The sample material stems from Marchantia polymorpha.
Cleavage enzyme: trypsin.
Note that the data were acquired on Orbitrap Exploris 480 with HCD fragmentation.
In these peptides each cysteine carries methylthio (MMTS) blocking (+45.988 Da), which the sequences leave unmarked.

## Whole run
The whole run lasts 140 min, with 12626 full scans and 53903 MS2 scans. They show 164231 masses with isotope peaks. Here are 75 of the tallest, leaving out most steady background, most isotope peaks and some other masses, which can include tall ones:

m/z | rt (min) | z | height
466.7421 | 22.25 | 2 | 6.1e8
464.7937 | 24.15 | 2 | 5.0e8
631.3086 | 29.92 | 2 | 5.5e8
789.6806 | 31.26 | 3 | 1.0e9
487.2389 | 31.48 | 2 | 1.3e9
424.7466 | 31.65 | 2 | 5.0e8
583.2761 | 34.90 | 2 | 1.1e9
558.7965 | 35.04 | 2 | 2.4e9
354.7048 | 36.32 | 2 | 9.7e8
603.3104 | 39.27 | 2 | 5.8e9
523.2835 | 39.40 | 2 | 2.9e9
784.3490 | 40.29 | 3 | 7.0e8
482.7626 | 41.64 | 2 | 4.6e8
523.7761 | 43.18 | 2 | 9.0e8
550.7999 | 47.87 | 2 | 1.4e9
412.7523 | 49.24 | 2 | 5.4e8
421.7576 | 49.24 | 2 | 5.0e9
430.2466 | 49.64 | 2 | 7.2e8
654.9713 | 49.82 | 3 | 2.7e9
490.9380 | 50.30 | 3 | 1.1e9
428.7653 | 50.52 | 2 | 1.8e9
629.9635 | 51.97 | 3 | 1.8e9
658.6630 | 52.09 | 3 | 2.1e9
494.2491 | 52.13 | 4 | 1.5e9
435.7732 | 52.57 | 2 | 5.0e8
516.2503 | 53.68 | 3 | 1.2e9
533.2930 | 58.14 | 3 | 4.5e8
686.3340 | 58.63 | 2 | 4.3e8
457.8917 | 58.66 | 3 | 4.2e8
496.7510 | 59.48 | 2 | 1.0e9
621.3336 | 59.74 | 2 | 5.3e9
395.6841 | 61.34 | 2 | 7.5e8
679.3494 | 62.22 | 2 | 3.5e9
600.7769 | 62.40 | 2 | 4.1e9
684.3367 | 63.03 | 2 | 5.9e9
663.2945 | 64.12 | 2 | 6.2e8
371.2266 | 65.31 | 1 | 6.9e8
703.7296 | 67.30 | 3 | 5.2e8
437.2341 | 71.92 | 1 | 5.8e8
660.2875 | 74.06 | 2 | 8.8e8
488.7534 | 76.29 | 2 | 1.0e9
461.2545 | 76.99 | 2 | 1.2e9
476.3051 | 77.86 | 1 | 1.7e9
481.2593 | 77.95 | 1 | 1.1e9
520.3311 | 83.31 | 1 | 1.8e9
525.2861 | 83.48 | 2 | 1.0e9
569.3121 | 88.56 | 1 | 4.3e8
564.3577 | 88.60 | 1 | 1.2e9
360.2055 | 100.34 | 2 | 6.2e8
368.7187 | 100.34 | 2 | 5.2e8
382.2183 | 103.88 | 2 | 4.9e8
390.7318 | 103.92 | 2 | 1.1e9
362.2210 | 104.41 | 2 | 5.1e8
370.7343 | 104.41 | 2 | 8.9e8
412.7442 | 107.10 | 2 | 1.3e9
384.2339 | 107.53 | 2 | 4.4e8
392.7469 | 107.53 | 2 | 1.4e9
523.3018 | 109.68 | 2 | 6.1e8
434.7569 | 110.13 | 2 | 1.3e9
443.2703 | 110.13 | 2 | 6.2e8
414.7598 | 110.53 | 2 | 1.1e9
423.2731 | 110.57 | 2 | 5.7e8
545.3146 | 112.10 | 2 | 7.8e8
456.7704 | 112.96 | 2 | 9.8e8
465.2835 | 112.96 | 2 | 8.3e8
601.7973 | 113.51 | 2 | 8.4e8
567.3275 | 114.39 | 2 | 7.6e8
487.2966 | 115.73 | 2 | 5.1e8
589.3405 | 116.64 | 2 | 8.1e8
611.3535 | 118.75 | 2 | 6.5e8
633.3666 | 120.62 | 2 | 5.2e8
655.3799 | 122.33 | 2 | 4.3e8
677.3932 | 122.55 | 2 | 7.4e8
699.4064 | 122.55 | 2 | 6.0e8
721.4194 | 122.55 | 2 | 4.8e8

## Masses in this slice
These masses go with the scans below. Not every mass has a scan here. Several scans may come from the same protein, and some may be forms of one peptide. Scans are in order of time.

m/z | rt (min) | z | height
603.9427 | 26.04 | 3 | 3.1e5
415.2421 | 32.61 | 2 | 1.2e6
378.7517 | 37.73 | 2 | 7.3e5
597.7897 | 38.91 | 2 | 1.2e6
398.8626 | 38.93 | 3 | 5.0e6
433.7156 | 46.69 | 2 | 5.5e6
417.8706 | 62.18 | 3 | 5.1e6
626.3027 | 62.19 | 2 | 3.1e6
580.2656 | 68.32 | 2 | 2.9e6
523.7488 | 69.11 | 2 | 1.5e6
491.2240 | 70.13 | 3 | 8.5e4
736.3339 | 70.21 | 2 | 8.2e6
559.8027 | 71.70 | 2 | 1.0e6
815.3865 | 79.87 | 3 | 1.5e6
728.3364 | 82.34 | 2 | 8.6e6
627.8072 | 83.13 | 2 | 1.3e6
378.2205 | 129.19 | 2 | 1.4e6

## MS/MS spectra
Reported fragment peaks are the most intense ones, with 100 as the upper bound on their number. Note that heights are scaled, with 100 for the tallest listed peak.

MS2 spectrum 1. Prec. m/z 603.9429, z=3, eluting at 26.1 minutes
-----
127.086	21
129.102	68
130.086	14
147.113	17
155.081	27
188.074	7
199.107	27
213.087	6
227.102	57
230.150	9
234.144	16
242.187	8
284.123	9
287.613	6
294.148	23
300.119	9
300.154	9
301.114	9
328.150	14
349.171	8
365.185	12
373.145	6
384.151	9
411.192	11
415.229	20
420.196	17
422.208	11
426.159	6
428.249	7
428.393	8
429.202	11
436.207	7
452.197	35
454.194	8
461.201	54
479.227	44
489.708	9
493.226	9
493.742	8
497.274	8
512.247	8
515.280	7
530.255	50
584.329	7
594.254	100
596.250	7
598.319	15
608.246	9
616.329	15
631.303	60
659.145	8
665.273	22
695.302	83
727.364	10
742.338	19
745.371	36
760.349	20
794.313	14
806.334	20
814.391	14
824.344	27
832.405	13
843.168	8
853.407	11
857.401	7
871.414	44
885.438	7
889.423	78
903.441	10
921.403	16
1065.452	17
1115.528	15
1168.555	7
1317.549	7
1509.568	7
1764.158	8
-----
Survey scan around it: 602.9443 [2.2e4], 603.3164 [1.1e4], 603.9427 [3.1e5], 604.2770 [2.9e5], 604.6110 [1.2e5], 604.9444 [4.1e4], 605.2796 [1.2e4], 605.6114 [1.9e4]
Best hit: KLGESTESGPETN[Deamidated]GGAM[Oxidation]K
Assignment confidence: high
Fragment ions: 127.086 internal GP-CO, 129.102 y1-H2O, 130.086 y1-NH3, 147.113 y1, 155.081 internal GP, 199.107 internal PE-CO, 227.102 internal PE, 230.150 y2-CH4SO, 242.187 b2, 284.123 internal GPE, 294.148 y2, 300.154 b6-NH3^2+, 301.114 internal N[Deamidated]GGA, 328.150 internal PET, 365.185 y3, 415.229 y5-CH4SO, 422.208 y4, 428.249 b4, 429.202 y9-CH4SO^2+, 436.207 b9-H2O^2+, 452.197 y9-H2O^2+, 461.201 y9^2+, 479.227 y5, 489.708 y10^2+, 493.742 b10^2+, 497.274 b5-H2O, 515.280 b5, 530.255 y6-CH4SO, 594.254 y6, 598.319 b6-H2O, 616.329 b6, 631.303 y7-CH4SO, 695.302 y7, 727.364 b7-H2O, 745.371 b7, 760.349 y8-CH4SO, 806.334 y8-H2O, 814.391 b8-H2O, 824.344 y8, 832.405 b8, 857.401 y9-CH4SO, 871.414 b9-H2O, 889.423 b9, 921.403 y9, 1065.452 y11, 1115.528 b11

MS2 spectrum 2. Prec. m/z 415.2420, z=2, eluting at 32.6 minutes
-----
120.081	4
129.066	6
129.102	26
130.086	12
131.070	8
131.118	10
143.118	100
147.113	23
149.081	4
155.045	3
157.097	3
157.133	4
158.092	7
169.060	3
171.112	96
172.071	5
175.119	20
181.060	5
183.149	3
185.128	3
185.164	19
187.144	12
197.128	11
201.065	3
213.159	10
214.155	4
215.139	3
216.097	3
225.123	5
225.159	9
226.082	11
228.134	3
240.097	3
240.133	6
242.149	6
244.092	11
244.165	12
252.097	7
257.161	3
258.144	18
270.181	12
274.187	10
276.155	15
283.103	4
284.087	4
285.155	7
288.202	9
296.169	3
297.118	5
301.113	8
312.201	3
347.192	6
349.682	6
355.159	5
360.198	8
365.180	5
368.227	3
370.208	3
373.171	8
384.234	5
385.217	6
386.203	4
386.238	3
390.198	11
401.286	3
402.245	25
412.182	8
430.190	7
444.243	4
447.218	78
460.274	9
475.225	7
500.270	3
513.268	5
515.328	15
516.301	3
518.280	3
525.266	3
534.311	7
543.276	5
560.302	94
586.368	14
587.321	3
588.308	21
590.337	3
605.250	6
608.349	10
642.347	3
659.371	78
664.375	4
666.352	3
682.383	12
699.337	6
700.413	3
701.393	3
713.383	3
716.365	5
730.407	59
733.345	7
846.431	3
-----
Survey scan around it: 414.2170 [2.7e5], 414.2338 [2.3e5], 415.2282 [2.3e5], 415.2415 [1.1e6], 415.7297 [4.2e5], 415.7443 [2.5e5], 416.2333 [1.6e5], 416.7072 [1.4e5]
Best hit: VAVLGNEK
Assignment confidence: high
Fragment ions: 129.102 y1-H2O, 130.086 y1-NH3, 143.118 a2, 147.113 y1, 171.112 b2, 172.071 internal GN, 185.164 internal VL-CO, 213.159 internal VL, 216.097 internal NE-CO, 226.082 internal NE-H2O, 244.092 internal NE, 258.144 y2-H2O, 270.181 b3, 276.155 y2, 283.103 internal GNE-H2O, 285.155 internal LGN, 301.113 internal GNE, 373.171 y3-NH3, 390.198 y3, 430.190 y4-NH3, 447.218 y4, 543.276 y5-NH3, 560.302 y5, 642.347 y6-NH3, 659.371 y6, 713.383 y7-NH3, 730.407 y7

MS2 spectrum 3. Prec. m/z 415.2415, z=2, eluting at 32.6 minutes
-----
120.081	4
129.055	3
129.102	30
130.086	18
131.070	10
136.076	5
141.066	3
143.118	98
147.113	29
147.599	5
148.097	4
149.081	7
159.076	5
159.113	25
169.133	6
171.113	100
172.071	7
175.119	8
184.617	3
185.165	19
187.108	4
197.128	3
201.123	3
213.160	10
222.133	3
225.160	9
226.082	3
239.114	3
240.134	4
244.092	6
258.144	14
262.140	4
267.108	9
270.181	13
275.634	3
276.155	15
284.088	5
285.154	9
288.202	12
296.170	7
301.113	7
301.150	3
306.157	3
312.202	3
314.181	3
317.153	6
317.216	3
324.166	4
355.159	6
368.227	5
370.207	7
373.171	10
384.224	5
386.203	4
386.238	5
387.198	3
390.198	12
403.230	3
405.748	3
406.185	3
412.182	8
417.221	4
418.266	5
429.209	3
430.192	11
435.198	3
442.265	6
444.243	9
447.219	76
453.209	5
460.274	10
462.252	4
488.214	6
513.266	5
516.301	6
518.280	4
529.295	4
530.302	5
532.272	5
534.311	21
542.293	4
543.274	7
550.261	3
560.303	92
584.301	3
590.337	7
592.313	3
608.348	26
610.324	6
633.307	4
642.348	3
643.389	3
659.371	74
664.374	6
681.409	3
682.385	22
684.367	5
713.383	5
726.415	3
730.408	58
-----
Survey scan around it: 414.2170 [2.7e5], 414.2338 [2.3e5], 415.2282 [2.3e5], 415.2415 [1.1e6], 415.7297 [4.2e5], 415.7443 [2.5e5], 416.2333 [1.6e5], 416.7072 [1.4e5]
Same precursor as scan 2 and at about the same time. Recurring here: scan 2's b3, y1, y2, y3, y4, y5, y6 and y7.
Best hit: VAVLGNEK
Assignment confidence: high
Fragment ions: 129.102 y1-H2O, 130.086 y1-NH3, 143.118 a2, 147.113 y1, 171.113 b2, 172.071 internal GN, 185.165 internal VL-CO, 213.160 internal VL, 226.082 internal NE-H2O, 244.092 internal NE, 258.144 y2-H2O, 270.181 b3, 276.155 y2, 285.154 internal LGN, 301.113 internal GNE, 373.171 y3-NH3, 384.224 internal VLGN, 390.198 y3, 429.209 y4-H2O, 430.192 y4-NH3, 447.219 y4, 542.293 y5-H2O, 543.274 y5-NH3, 560.303 y5, 642.348 y6-NH3, 659.371 y6, 713.383 y7-NH3, 730.408 y7

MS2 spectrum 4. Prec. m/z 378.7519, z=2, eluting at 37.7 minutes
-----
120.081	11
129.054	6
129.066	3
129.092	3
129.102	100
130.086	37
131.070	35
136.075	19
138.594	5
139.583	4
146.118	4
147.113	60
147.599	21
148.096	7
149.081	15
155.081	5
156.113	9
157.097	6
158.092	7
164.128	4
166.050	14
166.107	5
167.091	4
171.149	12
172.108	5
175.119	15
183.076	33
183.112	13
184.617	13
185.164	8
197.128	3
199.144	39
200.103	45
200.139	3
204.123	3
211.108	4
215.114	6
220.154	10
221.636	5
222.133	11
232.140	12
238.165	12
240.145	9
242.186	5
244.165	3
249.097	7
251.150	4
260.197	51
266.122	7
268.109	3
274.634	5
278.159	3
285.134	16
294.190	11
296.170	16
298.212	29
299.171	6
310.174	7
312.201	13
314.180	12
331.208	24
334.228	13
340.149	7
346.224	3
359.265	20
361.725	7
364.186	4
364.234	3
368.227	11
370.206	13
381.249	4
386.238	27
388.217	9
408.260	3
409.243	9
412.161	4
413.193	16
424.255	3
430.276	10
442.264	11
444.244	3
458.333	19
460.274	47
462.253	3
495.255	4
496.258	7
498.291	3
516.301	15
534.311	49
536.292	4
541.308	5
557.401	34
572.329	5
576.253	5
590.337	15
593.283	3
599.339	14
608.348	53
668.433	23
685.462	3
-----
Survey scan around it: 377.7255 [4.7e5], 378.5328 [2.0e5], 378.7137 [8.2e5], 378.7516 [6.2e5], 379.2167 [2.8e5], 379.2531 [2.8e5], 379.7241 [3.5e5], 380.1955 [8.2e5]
Best hit: AQVVVIK
Assignment confidence: high
Fragment ions: 129.102 y1-H2O, 130.086 y1-NH3, 147.113 y1, 172.108 a2, 183.076 b2-NH3, 200.103 b2, 242.186 y2-H2O, 260.197 y2, 298.212 internal VVV, 299.171 b3, 359.265 y3, 458.333 y4, 557.401 y5, 668.433 y6-NH3, 685.462 y6
Probably mixed in: FHQYQVVGR/3 at m/z 378.53, with 175.119 y1, 232.140 y2, 285.134 b2, 331.208 y3, 413.193 b3, 430.276 y4, 576.253 b4

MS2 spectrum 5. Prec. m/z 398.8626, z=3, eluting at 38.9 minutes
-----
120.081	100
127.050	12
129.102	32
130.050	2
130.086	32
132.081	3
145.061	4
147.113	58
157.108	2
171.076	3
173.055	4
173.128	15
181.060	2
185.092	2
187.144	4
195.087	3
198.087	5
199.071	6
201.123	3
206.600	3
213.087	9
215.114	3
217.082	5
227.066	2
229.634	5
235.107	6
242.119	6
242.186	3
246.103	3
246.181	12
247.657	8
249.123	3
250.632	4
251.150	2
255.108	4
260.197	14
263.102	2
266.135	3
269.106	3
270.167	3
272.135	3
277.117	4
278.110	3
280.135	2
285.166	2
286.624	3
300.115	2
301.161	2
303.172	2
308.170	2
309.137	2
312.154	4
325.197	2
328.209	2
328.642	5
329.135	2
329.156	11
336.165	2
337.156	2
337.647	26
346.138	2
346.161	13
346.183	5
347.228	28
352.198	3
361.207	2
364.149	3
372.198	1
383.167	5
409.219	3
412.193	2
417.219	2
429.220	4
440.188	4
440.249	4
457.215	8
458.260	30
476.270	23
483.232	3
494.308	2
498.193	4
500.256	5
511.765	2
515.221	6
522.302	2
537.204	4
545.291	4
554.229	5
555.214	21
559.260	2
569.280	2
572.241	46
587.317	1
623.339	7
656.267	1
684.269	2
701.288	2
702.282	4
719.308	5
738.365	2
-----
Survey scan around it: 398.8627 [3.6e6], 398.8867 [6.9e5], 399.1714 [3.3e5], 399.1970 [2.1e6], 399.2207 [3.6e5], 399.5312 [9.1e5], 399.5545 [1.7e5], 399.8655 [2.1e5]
Best hit: GDRQDFESLK
Assignment confidence: high
Fragment ions: 120.081 F immonium, 129.102 y1-H2O, 130.086 y1-NH3, 145.061 a2, 147.113 y1, 173.055 b2, 173.128 internal SL-CO, 199.071 internal ES-H2O, 201.123 internal SL, 217.082 internal ES, 229.634 y4-H2O^2+, 235.107 internal DF-CO, 242.186 y2-H2O, 249.123 internal FE-CO, 260.197 y2, 263.102 internal DF, 272.135 internal DR, 277.117 internal FE, 278.110 b5-NH3^2+, 285.166 internal RQ, 286.624 b5^2+, 301.161 a3, 329.156 b3, 346.138 internal FES-H2O, 347.228 y3, 364.149 internal FES, 429.220 a4, 440.188 b4-NH3, 457.215 b4, 458.260 y4-H2O, 476.270 y4, 511.765 y8^2+, 515.221 internal DRQD, 554.229 b5-H2O, 555.214 b5-NH3, 569.280 y9^2+, 572.241 b5, 623.339 y5, 702.282 b6-NH3, 719.308 b6, 738.365 y6

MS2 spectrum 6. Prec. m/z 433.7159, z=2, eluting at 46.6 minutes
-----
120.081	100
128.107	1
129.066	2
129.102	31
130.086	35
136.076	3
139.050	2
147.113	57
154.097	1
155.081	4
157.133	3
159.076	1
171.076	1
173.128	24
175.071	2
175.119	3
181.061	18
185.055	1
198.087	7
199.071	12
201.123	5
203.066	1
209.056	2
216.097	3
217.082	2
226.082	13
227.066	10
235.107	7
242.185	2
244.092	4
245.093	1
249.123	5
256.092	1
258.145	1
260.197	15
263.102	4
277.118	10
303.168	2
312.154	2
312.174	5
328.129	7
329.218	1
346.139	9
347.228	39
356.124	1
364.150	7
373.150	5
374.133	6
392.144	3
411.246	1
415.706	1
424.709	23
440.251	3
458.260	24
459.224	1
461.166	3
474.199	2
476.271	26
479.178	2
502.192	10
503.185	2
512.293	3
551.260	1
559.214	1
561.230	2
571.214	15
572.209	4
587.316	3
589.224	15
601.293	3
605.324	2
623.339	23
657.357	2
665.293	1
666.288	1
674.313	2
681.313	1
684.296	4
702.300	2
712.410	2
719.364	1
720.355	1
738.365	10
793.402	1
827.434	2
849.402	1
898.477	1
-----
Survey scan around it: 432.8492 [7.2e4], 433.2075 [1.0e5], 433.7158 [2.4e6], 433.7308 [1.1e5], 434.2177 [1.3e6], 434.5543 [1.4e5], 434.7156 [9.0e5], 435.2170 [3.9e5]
Against scan 5, this peptide measures about 328.15 Da lighter. Recurring here: scan 5's y1, y2, y3, y4, y5 and y6. Moved by the same mass: that scan's b5 to 244.092 (b2 here).
Best hit: QDFESLK
Assignment confidence: high
Fragment ions: 120.081 F immonium, 129.102 y1-H2O, 130.086 y1-NH3, 147.113 y1, 173.128 internal SL-CO, 199.071 internal ES-H2O, 201.123 internal SL, 216.097 a2, 217.082 internal ES, 226.082 b2-H2O, 227.066 b2-NH3, 235.107 internal DF-CO, 242.185 y2-H2O, 244.092 b2, 249.123 internal FE-CO, 260.197 y2, 263.102 internal DF, 277.118 internal FE, 303.168 y5-H2O^2+, 312.174 y5^2+, 329.218 y3-H2O, 346.139 internal FES-H2O, 347.228 y3, 364.150 internal FES, 373.150 b3-H2O, 374.133 b3-NH3, 392.144 internal DFE, 424.709 prec-H2O^2+, 458.260 y4-H2O, 476.271 y4, 479.178 internal DFES, 502.192 b4-H2O, 589.224 b5-H2O, 605.324 y5-H2O, 623.339 y5, 720.355 y6-H2O, 738.365 y6

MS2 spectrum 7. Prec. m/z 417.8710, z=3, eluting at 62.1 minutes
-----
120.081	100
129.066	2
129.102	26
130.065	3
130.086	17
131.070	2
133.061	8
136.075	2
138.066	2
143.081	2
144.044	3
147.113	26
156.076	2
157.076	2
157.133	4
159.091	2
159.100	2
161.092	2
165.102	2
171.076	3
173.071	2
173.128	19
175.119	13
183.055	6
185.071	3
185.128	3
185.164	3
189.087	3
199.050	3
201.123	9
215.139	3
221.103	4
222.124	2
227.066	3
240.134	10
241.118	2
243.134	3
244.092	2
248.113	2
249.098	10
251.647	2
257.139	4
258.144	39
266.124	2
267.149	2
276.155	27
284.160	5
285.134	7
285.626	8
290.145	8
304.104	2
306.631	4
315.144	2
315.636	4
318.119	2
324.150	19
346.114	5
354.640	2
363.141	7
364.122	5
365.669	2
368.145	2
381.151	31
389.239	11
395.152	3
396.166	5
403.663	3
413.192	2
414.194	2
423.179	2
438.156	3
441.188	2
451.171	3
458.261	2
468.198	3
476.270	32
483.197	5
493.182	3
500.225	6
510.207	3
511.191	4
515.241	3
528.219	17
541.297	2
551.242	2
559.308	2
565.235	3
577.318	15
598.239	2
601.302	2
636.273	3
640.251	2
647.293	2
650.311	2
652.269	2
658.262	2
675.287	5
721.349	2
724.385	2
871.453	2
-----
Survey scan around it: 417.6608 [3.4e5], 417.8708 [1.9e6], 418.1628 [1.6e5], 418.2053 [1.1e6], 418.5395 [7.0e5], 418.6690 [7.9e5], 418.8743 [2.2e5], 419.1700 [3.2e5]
Best hit: DQHFFTSIEK
Assignment confidence: high
Fragment ions: 120.081 F immonium, 129.102 y1-H2O, 130.086 y1-NH3, 147.113 y1, 161.092 internal TS-CO, 171.076 internal TS-H2O, 173.128 internal SI-CO, 189.087 internal TS, 201.123 internal SI, 215.139 internal IE-CO, 227.066 b2-NH3, 243.134 internal IE, 244.092 b2, 257.139 internal HF-CO, 258.144 y2-H2O, 266.124 internal QH, 276.155 y2, 285.134 internal HF, 363.141 b3-H2O, 364.122 b3-NH3, 381.151 b3, 389.239 y3, 413.192 internal QHF, 423.179 b7-H2O^2+, 458.261 y4-H2O, 476.270 y4, 500.225 a4, 510.207 b4-H2O, 511.191 b4-NH3, 528.219 b4, 559.308 y5-H2O, 577.318 y5, 647.293 a5, 658.262 b5-NH3, 675.287 b5, 724.385 y6, 871.453 y7

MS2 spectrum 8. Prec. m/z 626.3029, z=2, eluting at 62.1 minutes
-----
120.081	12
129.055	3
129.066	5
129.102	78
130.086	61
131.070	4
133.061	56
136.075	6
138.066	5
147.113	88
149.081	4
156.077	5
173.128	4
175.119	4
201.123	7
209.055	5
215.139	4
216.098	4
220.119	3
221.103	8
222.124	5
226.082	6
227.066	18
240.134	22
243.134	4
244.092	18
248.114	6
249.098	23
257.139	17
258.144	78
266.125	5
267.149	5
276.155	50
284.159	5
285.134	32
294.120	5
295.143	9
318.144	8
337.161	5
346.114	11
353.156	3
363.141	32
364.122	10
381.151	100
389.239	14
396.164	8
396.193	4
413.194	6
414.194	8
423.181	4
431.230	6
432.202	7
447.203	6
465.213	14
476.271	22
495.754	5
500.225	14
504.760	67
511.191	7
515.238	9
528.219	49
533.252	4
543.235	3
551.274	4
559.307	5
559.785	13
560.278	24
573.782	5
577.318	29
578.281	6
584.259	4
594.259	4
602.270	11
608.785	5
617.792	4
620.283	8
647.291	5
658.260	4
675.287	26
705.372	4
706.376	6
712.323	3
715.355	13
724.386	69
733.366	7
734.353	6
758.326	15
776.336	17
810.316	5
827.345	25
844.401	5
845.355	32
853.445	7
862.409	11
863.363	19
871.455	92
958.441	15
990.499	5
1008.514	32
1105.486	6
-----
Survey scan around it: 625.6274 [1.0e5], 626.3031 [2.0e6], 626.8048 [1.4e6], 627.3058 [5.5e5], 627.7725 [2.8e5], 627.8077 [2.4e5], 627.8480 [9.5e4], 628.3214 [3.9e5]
Same neutral mass as scan 7, in a different charge state and at about the same time. Shared peaks include scan 7's b5, y1, y2, y3, y4, y5, y6 and y7.
Best hit: DQHFFTSIEK
Assignment confidence: high
Fragment ions: 120.081 F immonium, 129.102 y1-H2O, 130.086 y1-NH3, 147.113 y1, 173.128 internal SI-CO, 201.123 internal SI, 215.139 internal IE-CO, 216.098 a2, 226.082 b2-H2O, 227.066 b2-NH3, 243.134 internal IE, 244.092 b2, 257.139 internal HF-CO, 258.144 y2-H2O, 266.125 internal QH, 267.149 internal FF-CO, 276.155 y2, 285.134 internal HF, 295.143 internal FF, 353.156 a3, 363.141 b3-H2O, 364.122 b3-NH3, 381.151 b3, 389.239 y3, 396.193 internal FFT, 413.194 internal QHF, 423.181 b7-H2O^2+, 432.202 internal HFF, 476.271 y4, 495.754 y8-H2O^2+, 500.225 a4, 504.760 y8^2+, 511.191 b4-NH3, 528.219 b4, 533.252 internal HFFT, 559.307 y5-H2O, 559.785 y9-H2O^2+, 560.278 y9-NH3^2+, 577.318 y5, 617.792 prec-NH3^2+, 647.291 a5, 658.260 b5-NH3, 675.287 b5, 706.376 y6-H2O, 724.386 y6, 758.326 b6-H2O, 776.336 b6, 845.355 b7-H2O, 853.445 y7-H2O, 863.363 b7, 871.455 y7, 958.441 b8-H2O, 990.499 y8-H2O, 1008.514 y8, 1105.486 b9

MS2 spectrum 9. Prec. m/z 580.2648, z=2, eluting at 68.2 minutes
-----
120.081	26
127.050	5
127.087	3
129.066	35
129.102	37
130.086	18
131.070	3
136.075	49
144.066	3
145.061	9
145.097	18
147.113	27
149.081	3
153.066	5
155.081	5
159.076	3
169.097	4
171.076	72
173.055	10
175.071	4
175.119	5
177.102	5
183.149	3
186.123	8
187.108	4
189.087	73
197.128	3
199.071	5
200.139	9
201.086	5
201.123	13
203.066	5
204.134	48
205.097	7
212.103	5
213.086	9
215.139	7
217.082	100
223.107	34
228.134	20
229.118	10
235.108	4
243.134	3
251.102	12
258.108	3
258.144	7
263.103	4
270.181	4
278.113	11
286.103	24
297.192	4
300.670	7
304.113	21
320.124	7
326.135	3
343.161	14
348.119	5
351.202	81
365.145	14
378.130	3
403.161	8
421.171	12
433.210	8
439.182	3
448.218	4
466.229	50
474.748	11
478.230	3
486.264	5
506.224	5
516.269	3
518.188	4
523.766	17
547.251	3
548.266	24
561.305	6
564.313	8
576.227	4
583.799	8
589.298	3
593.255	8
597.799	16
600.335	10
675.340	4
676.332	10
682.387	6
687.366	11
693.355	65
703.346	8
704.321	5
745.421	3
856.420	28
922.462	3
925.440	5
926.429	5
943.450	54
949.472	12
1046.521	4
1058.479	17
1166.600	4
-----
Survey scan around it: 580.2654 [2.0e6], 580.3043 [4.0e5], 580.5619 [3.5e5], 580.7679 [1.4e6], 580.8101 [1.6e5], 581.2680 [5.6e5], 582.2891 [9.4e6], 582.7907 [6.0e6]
Best hit: TDSYNLDFGK
Assignment confidence: high
Fragment ions: 120.081 F immonium, 129.102 y1-H2O, 130.086 y1-NH3, 136.075 Y immonium, 147.113 y1, 175.071 internal DS-CO, 177.102 internal FG-CO, 186.123 y2-H2O, 187.108 y2-NH3, 189.087 a2, 199.071 b2-H2O, 200.139 internal NL-CO, 201.123 internal LD-CO, 203.066 internal DS, 204.134 y2, 205.097 internal FG, 217.082 b2, 223.107 internal SY-CO, 228.134 internal NL, 229.118 internal LD, 235.108 internal DF-CO, 251.102 internal SY, 263.103 internal DF, 278.113 internal YN, 286.103 b3-H2O, 304.113 b3, 320.124 internal DFG, 343.161 internal NLD, 351.202 y3, 365.145 internal SYN, 433.210 internal LDFG, 448.218 y4-H2O, 466.229 y4, 478.230 internal SYNL, 506.224 internal YNLD, 561.305 y5-H2O, 675.340 y6-H2O, 676.332 y6-NH3, 693.355 y6, 856.420 y7, 925.440 y8-H2O, 926.429 y8-NH3, 943.450 y8, 1058.479 y9

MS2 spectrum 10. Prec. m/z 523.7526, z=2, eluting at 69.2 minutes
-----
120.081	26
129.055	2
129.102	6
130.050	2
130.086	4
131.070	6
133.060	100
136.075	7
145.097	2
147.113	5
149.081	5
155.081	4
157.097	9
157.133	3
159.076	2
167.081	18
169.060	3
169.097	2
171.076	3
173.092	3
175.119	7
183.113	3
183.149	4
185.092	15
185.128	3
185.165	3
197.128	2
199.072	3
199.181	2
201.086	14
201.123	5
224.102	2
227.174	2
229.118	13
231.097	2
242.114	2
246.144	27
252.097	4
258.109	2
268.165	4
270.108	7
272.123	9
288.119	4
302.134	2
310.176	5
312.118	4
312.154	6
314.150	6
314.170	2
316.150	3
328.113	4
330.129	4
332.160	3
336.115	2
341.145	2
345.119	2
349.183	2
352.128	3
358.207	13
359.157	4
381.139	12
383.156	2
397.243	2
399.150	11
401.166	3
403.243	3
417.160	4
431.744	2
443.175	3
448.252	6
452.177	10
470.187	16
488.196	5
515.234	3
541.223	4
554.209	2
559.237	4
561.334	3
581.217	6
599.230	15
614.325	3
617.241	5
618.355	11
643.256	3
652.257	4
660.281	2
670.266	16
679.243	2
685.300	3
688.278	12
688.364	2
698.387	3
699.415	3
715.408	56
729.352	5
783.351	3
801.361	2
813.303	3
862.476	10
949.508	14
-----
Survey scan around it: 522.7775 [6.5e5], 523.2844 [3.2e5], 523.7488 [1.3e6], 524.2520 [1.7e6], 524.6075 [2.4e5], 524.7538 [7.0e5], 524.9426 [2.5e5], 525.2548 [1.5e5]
Best hit: EGTEAEAILN
Assignment confidence: high
Fragment ions: 133.060 y1, 159.076 a2, 169.060 b2-H2O, 229.118 y2-NH3, 246.144 y2, 270.108 b3-H2O, 272.123 internal AEA, 288.119 b3, 302.134 internal TEA, 312.118 internal EAE-H2O, 314.170 internal EAI, 330.129 internal EAE, 359.157 internal GTEA, 399.150 b4-H2O, 401.166 internal EAEA, 417.160 b4, 470.187 b5-H2O, 488.196 b5, 515.234 prec-NH3^2+, 599.230 b6-H2O, 617.241 b6, 660.281 a7, 670.266 b7-H2O, 688.278 b7, 783.351 b8-H2O, 801.361 b8

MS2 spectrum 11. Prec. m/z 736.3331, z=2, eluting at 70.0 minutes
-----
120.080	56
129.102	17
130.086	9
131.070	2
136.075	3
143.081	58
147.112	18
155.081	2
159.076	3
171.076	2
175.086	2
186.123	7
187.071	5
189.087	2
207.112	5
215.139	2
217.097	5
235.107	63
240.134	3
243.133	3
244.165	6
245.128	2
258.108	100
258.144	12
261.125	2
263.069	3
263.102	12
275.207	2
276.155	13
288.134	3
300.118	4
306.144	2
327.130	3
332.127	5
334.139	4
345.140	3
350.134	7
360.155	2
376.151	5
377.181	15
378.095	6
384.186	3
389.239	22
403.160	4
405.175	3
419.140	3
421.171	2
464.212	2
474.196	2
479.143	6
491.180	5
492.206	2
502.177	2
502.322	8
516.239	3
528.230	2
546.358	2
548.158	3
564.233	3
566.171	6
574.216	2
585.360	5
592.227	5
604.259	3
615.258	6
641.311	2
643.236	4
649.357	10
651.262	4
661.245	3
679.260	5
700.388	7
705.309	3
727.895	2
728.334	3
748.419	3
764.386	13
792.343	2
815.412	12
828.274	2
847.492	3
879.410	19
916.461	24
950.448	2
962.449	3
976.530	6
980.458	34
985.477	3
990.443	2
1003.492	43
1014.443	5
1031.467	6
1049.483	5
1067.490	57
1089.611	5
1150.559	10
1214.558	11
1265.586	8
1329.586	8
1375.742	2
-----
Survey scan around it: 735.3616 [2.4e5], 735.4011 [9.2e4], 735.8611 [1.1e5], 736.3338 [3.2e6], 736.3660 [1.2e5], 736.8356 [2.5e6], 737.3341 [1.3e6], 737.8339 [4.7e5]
Best hit: AADFSTDDM[Oxidation]ILEK
Assignment confidence: high
Fragment ions: 120.080 F immonium, 129.102 y1-H2O, 130.086 y1-NH3, 143.081 b2, 147.112 y1, 159.076 internal AD-CO, 171.076 internal ST-H2O, 187.071 internal AD, 189.087 internal ST, 207.112 internal FS-CO, 215.139 internal LE-CO, 217.097 internal FS-H2O, 235.107 internal FS, 243.133 internal LE, 258.108 b3, 258.144 y2-H2O, 261.125 internal M[Oxidation]I, 263.069 internal DM[Oxidation], 263.102 internal DF, 276.155 y2, 334.139 internal ADF, 350.134 internal DFS, 376.151 internal DM[Oxidation]I, 377.181 a4, 378.095 internal DDM[Oxidation], 389.239 y3, 405.175 b4, 419.140 internal STDD, 421.171 internal ADFS, 464.212 a5, 474.196 b5-H2O, 479.143 internal TDDM[Oxidation], 491.180 internal DDM[Oxidation]I, 492.206 b5, 502.322 y4, 585.360 y5-CH4SO, 649.357 y5, 700.388 y6-CH4SO, 764.386 y6, 815.412 y7-CH4SO, 879.410 y7, 916.461 y8-CH4SO, 962.449 y8-H2O, 980.458 y8, 1003.492 y9-CH4SO, 1049.483 y9-H2O, 1067.490 y9, 1150.559 y10-CH4SO, 1214.558 y10, 1265.586 y11-CH4SO, 1329.586 y11

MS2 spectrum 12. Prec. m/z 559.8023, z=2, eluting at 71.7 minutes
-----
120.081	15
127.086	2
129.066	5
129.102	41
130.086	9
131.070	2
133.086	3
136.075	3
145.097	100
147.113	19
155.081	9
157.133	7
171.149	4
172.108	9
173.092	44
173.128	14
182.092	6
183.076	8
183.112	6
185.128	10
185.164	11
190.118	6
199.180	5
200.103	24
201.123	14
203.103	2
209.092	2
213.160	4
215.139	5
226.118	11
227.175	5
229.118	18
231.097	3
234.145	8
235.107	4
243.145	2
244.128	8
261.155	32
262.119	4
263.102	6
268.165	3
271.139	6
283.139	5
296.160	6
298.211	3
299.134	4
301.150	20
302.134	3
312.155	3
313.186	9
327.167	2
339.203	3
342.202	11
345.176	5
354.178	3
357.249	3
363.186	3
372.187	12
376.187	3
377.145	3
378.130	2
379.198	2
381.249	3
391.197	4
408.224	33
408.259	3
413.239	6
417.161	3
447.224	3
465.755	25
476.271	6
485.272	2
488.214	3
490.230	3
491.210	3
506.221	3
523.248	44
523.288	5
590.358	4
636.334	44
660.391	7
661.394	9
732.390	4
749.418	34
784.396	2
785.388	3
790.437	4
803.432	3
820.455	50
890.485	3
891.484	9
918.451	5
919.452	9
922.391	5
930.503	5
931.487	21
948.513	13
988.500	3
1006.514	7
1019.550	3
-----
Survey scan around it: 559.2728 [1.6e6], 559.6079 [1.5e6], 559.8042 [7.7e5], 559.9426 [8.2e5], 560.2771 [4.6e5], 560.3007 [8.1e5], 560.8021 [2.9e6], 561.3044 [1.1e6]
Best hit: LDTEALLESK
Assignment confidence: fairly high
Fragment ions: 129.102 y1-H2O, 130.086 y1-NH3, 147.113 y1, 201.123 a2, 229.118 b2, 234.145 y2, 312.155 b3-H2O, 345.176 y3-H2O, 363.186 y3, 476.271 y4, 660.391 y6, 890.485 y8

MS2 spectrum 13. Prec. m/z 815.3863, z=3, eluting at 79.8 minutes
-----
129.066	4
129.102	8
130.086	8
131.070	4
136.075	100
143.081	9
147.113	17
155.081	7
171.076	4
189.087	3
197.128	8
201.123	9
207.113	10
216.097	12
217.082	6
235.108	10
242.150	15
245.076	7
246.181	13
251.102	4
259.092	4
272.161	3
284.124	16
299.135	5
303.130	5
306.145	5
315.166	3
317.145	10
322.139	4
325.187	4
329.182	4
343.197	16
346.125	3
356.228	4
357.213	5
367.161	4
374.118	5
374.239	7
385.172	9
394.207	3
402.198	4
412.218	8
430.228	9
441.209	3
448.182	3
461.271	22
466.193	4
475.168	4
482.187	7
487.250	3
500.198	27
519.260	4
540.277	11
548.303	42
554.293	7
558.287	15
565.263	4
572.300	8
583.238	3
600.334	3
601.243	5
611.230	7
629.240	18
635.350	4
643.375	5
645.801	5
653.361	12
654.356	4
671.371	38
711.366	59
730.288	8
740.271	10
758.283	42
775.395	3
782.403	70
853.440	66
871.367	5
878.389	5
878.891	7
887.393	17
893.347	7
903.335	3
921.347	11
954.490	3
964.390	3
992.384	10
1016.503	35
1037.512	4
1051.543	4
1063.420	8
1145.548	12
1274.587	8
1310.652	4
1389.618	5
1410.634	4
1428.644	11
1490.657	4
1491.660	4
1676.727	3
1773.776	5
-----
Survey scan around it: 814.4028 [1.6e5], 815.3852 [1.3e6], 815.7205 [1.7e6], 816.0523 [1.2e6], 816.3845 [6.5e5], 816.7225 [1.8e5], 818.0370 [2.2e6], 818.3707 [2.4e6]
Best hit: AAVTSQLPGETDEEYAAYSSQVK
Assignment confidence: high
Fragment ions: 129.102 y1-H2O, 130.086 y1-NH3, 136.075 Y immonium, 143.081 b2, 147.113 y1, 155.081 internal PG, 171.076 internal TS-H2O, 189.087 internal TS, 201.123 internal VT, 207.113 internal YA-CO, 216.097 internal SQ, 217.082 internal TD, 235.108 internal YA, 242.150 b3, 245.076 internal DE, 246.181 y2, 251.102 internal YS, 259.092 internal EE, 272.161 internal AVT, 284.124 internal PGE, 299.135 internal TSQ-H2O, 303.130 internal SSQ, 306.145 internal YAA, 315.166 internal SQV, 317.145 internal TSQ, 322.139 internal AYS, 325.187 b4-H2O, 329.182 internal SQL, 343.197 b4, 346.125 internal ETD, 356.228 y3-H2O, 357.213 y3-NH3, 374.118 internal DEE, 374.239 y3, 385.172 internal PGET, 402.198 internal SSQV, 412.218 b5-H2O, 430.228 b5, 461.271 y4, 466.193 internal YSSQ, 475.168 internal ETDE, 500.198 internal PGETD, 540.277 b6-H2O, 548.303 y5, 558.287 b6, 629.240 internal PGETDE, 643.375 a7, 653.361 b7-H2O, 671.371 b7, 711.366 y6, 782.403 y7, 853.440 y8, 878.389 y16-H2O^2+, 878.891 y16-H2O^2+ M+1, 887.393 y16^2+, 954.490 b10, 1016.503 y9, 1145.548 y10, 1274.587 y11, 1389.618 y12, 1410.634 b14-H2O, 1428.644 b14, 1490.657 y13, 1491.660 y13 M+1, 1676.727 y15, 1773.776 y16

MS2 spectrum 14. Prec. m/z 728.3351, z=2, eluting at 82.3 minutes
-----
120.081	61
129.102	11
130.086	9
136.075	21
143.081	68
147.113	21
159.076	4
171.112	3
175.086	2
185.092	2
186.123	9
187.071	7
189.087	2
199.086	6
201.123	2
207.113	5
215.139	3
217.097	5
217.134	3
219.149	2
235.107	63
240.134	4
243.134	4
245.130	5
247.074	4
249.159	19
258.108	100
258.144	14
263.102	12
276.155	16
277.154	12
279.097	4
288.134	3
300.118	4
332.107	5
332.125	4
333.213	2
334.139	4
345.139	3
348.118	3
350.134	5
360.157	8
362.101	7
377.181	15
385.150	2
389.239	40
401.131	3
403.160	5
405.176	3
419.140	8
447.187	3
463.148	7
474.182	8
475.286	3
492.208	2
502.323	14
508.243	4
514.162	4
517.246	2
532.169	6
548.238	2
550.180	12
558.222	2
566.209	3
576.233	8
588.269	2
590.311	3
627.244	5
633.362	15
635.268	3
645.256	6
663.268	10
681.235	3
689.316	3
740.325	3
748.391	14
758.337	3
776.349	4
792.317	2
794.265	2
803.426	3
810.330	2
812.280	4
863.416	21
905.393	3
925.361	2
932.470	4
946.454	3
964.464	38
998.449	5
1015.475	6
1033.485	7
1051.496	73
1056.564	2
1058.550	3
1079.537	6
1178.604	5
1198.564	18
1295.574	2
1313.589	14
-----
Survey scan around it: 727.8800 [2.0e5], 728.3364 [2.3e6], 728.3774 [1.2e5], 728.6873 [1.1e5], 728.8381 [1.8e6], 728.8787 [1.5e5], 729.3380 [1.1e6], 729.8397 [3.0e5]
Compared with scan 11, this peptide measures about 16.00 Da lighter. Recurring here: that scan's b2, b3, b4, b5, y1, y2, y3 and y4. Shifted by that mass: that scan's y5 to 633.362, y6 to 748.391, y7 to 863.416, y8 to 964.464, y9 to 1051.496.
Best hit: AADFSTDDMILEK
Assignment confidence: high
Fragment ions: 120.081 F immonium, 129.102 y1-H2O, 130.086 y1-NH3, 143.081 b2, 147.113 y1, 159.076 internal AD-CO, 187.071 internal AD, 189.087 internal ST, 207.113 internal FS-CO, 215.139 internal LE-CO, 217.097 internal FS-H2O, 235.107 internal FS, 243.134 internal LE, 245.130 internal MI, 247.074 internal DM, 258.108 b3, 258.144 y2-H2O, 263.102 internal DF, 276.155 y2, 332.107 internal TDD, 332.125 internal DFS-H2O, 334.139 internal ADF, 350.134 internal DFS, 360.157 internal DMI, 362.101 internal DDM, 377.181 a4, 389.239 y3, 405.176 b4, 419.140 internal STDD, 463.148 internal TDDM, 492.208 b5, 502.323 y4, 517.246 y9-H2O^2+, 633.362 y5, 748.391 y6, 863.416 y7, 946.454 y8-H2O, 964.464 y8, 1033.485 y9-H2O, 1051.496 y9, 1198.564 y10, 1295.574 y11-H2O, 1313.589 y11

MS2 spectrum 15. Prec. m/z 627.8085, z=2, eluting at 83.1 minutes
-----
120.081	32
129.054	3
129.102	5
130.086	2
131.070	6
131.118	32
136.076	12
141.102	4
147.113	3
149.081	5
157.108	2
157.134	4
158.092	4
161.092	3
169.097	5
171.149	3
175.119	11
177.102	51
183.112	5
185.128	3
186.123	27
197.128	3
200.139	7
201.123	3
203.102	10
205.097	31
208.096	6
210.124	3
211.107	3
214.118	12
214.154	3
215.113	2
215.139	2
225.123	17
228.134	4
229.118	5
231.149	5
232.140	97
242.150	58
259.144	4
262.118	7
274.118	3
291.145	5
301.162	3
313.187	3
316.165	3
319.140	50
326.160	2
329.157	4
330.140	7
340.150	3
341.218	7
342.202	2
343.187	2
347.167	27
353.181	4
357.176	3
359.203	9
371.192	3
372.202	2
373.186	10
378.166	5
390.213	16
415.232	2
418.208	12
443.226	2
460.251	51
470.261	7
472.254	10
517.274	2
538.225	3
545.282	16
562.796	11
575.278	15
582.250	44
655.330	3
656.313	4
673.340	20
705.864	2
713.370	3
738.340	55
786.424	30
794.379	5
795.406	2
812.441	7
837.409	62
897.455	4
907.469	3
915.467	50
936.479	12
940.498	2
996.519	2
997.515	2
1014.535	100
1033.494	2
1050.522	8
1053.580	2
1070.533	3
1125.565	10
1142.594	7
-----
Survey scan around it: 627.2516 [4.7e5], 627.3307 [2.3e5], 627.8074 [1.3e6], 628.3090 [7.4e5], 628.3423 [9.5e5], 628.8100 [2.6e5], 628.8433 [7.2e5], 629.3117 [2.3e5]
Best hit: GFNVVYDIN[Deamidated]GR
Assignment confidence: high
Fragment ions: 120.081 F immonium, 136.076 Y immonium, 157.108 y1-H2O, 158.092 y1-NH3, 175.119 y1, 177.102 a2, 186.123 internal NV-CO, 201.123 internal DI-CO, 205.097 b2, 214.118 internal NV, 215.113 y2-NH3, 229.118 internal DI, 232.140 y2, 262.118 internal FN, 291.145 a3, 313.187 internal NVV, 319.140 b3, 329.157 y3-H2O, 330.140 y3-NH3, 347.167 y3, 378.166 internal VYD, 390.213 a4, 418.208 b4, 443.226 y4-NH3, 460.251 y4, 517.274 b5, 575.278 y5, 738.340 y6, 837.409 y7, 936.479 y8, 1033.494 y9-NH3, 1050.522 y9

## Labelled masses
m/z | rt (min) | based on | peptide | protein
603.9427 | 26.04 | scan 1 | KLGESTESGPETN[Deamidated]GGAM[Oxidation]K | Uncharacterized protein (A0A176WCS6)
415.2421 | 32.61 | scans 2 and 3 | VAVLGNEK | NAD-dependent epimerase/dehydratase domain-containing protein (A0A176WJZ0)
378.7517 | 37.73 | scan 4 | AQVVVIK | AB hydrolase-1 domain-containing protein (A0A176VIV9)
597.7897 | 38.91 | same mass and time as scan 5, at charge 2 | GDRQDFESLK | NAD-dependent epimerase/dehydratase domain-containing protein (A0A176WJZ0)
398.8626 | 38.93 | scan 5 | GDRQDFESLK | NAD-dependent epimerase/dehydratase domain-containing protein (A0A176WJZ0)
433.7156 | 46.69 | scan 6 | QDFESLK | NAD-dependent epimerase/dehydratase domain-containing protein (A0A176WJZ0)
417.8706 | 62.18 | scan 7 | DQHFFTSIEK | NAD-dependent epimerase/dehydratase domain-containing protein (A0A176WJZ0)
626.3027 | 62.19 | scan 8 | DQHFFTSIEK | NAD-dependent epimerase/dehydratase domain-containing protein (A0A176WJZ0)
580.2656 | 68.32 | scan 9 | TDSYNLDFGK | NAD-dependent epimerase/dehydratase domain-containing protein (A0A176WJZ0)
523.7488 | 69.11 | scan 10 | EGTEAEAILN | NAD-dependent epimerase/dehydratase domain-containing protein (A0A176WJZ0)
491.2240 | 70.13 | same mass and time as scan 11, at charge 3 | AADFSTDDM[Oxidation]ILEK | NAD-dependent epimerase/dehydratase domain-containing protein (A0A176WJZ0)
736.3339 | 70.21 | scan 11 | AADFSTDDM[Oxidation]ILEK | NAD-dependent epimerase/dehydratase domain-containing protein (A0A176WJZ0)
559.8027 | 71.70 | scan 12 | LDTEALLESK | NAD-dependent epimerase/dehydratase domain-containing protein (A0A176WJZ0)
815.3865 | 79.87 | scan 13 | AAVTSQLPGETDEEYAAYSSQVK | NAD-dependent epimerase/dehydratase domain-containing protein (A0A176WJZ0)
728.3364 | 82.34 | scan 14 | AADFSTDDMILEK | NAD-dependent epimerase/dehydratase domain-containing protein (A0A176WJZ0)
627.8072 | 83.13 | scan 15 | GFNVVYDIN[Deamidated]GR | NAD-dependent epimerase/dehydratase domain-containing protein (A0A176WJZ0)
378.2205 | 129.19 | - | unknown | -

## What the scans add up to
- Scans 2, 3, 5, 6, 7, 8, 9, 10, 11, 12, 13, 14 and 15: 10 peptides of NAD-dependent epimerase/dehydratase domain-containing protein (AXG93_3822s1230, A0A176WJZ0). These scans cover residues 126-148, 152-161, 168-188, 229-238, 296-303, 357-366, 384-393 and 399-411 of its 420 residues.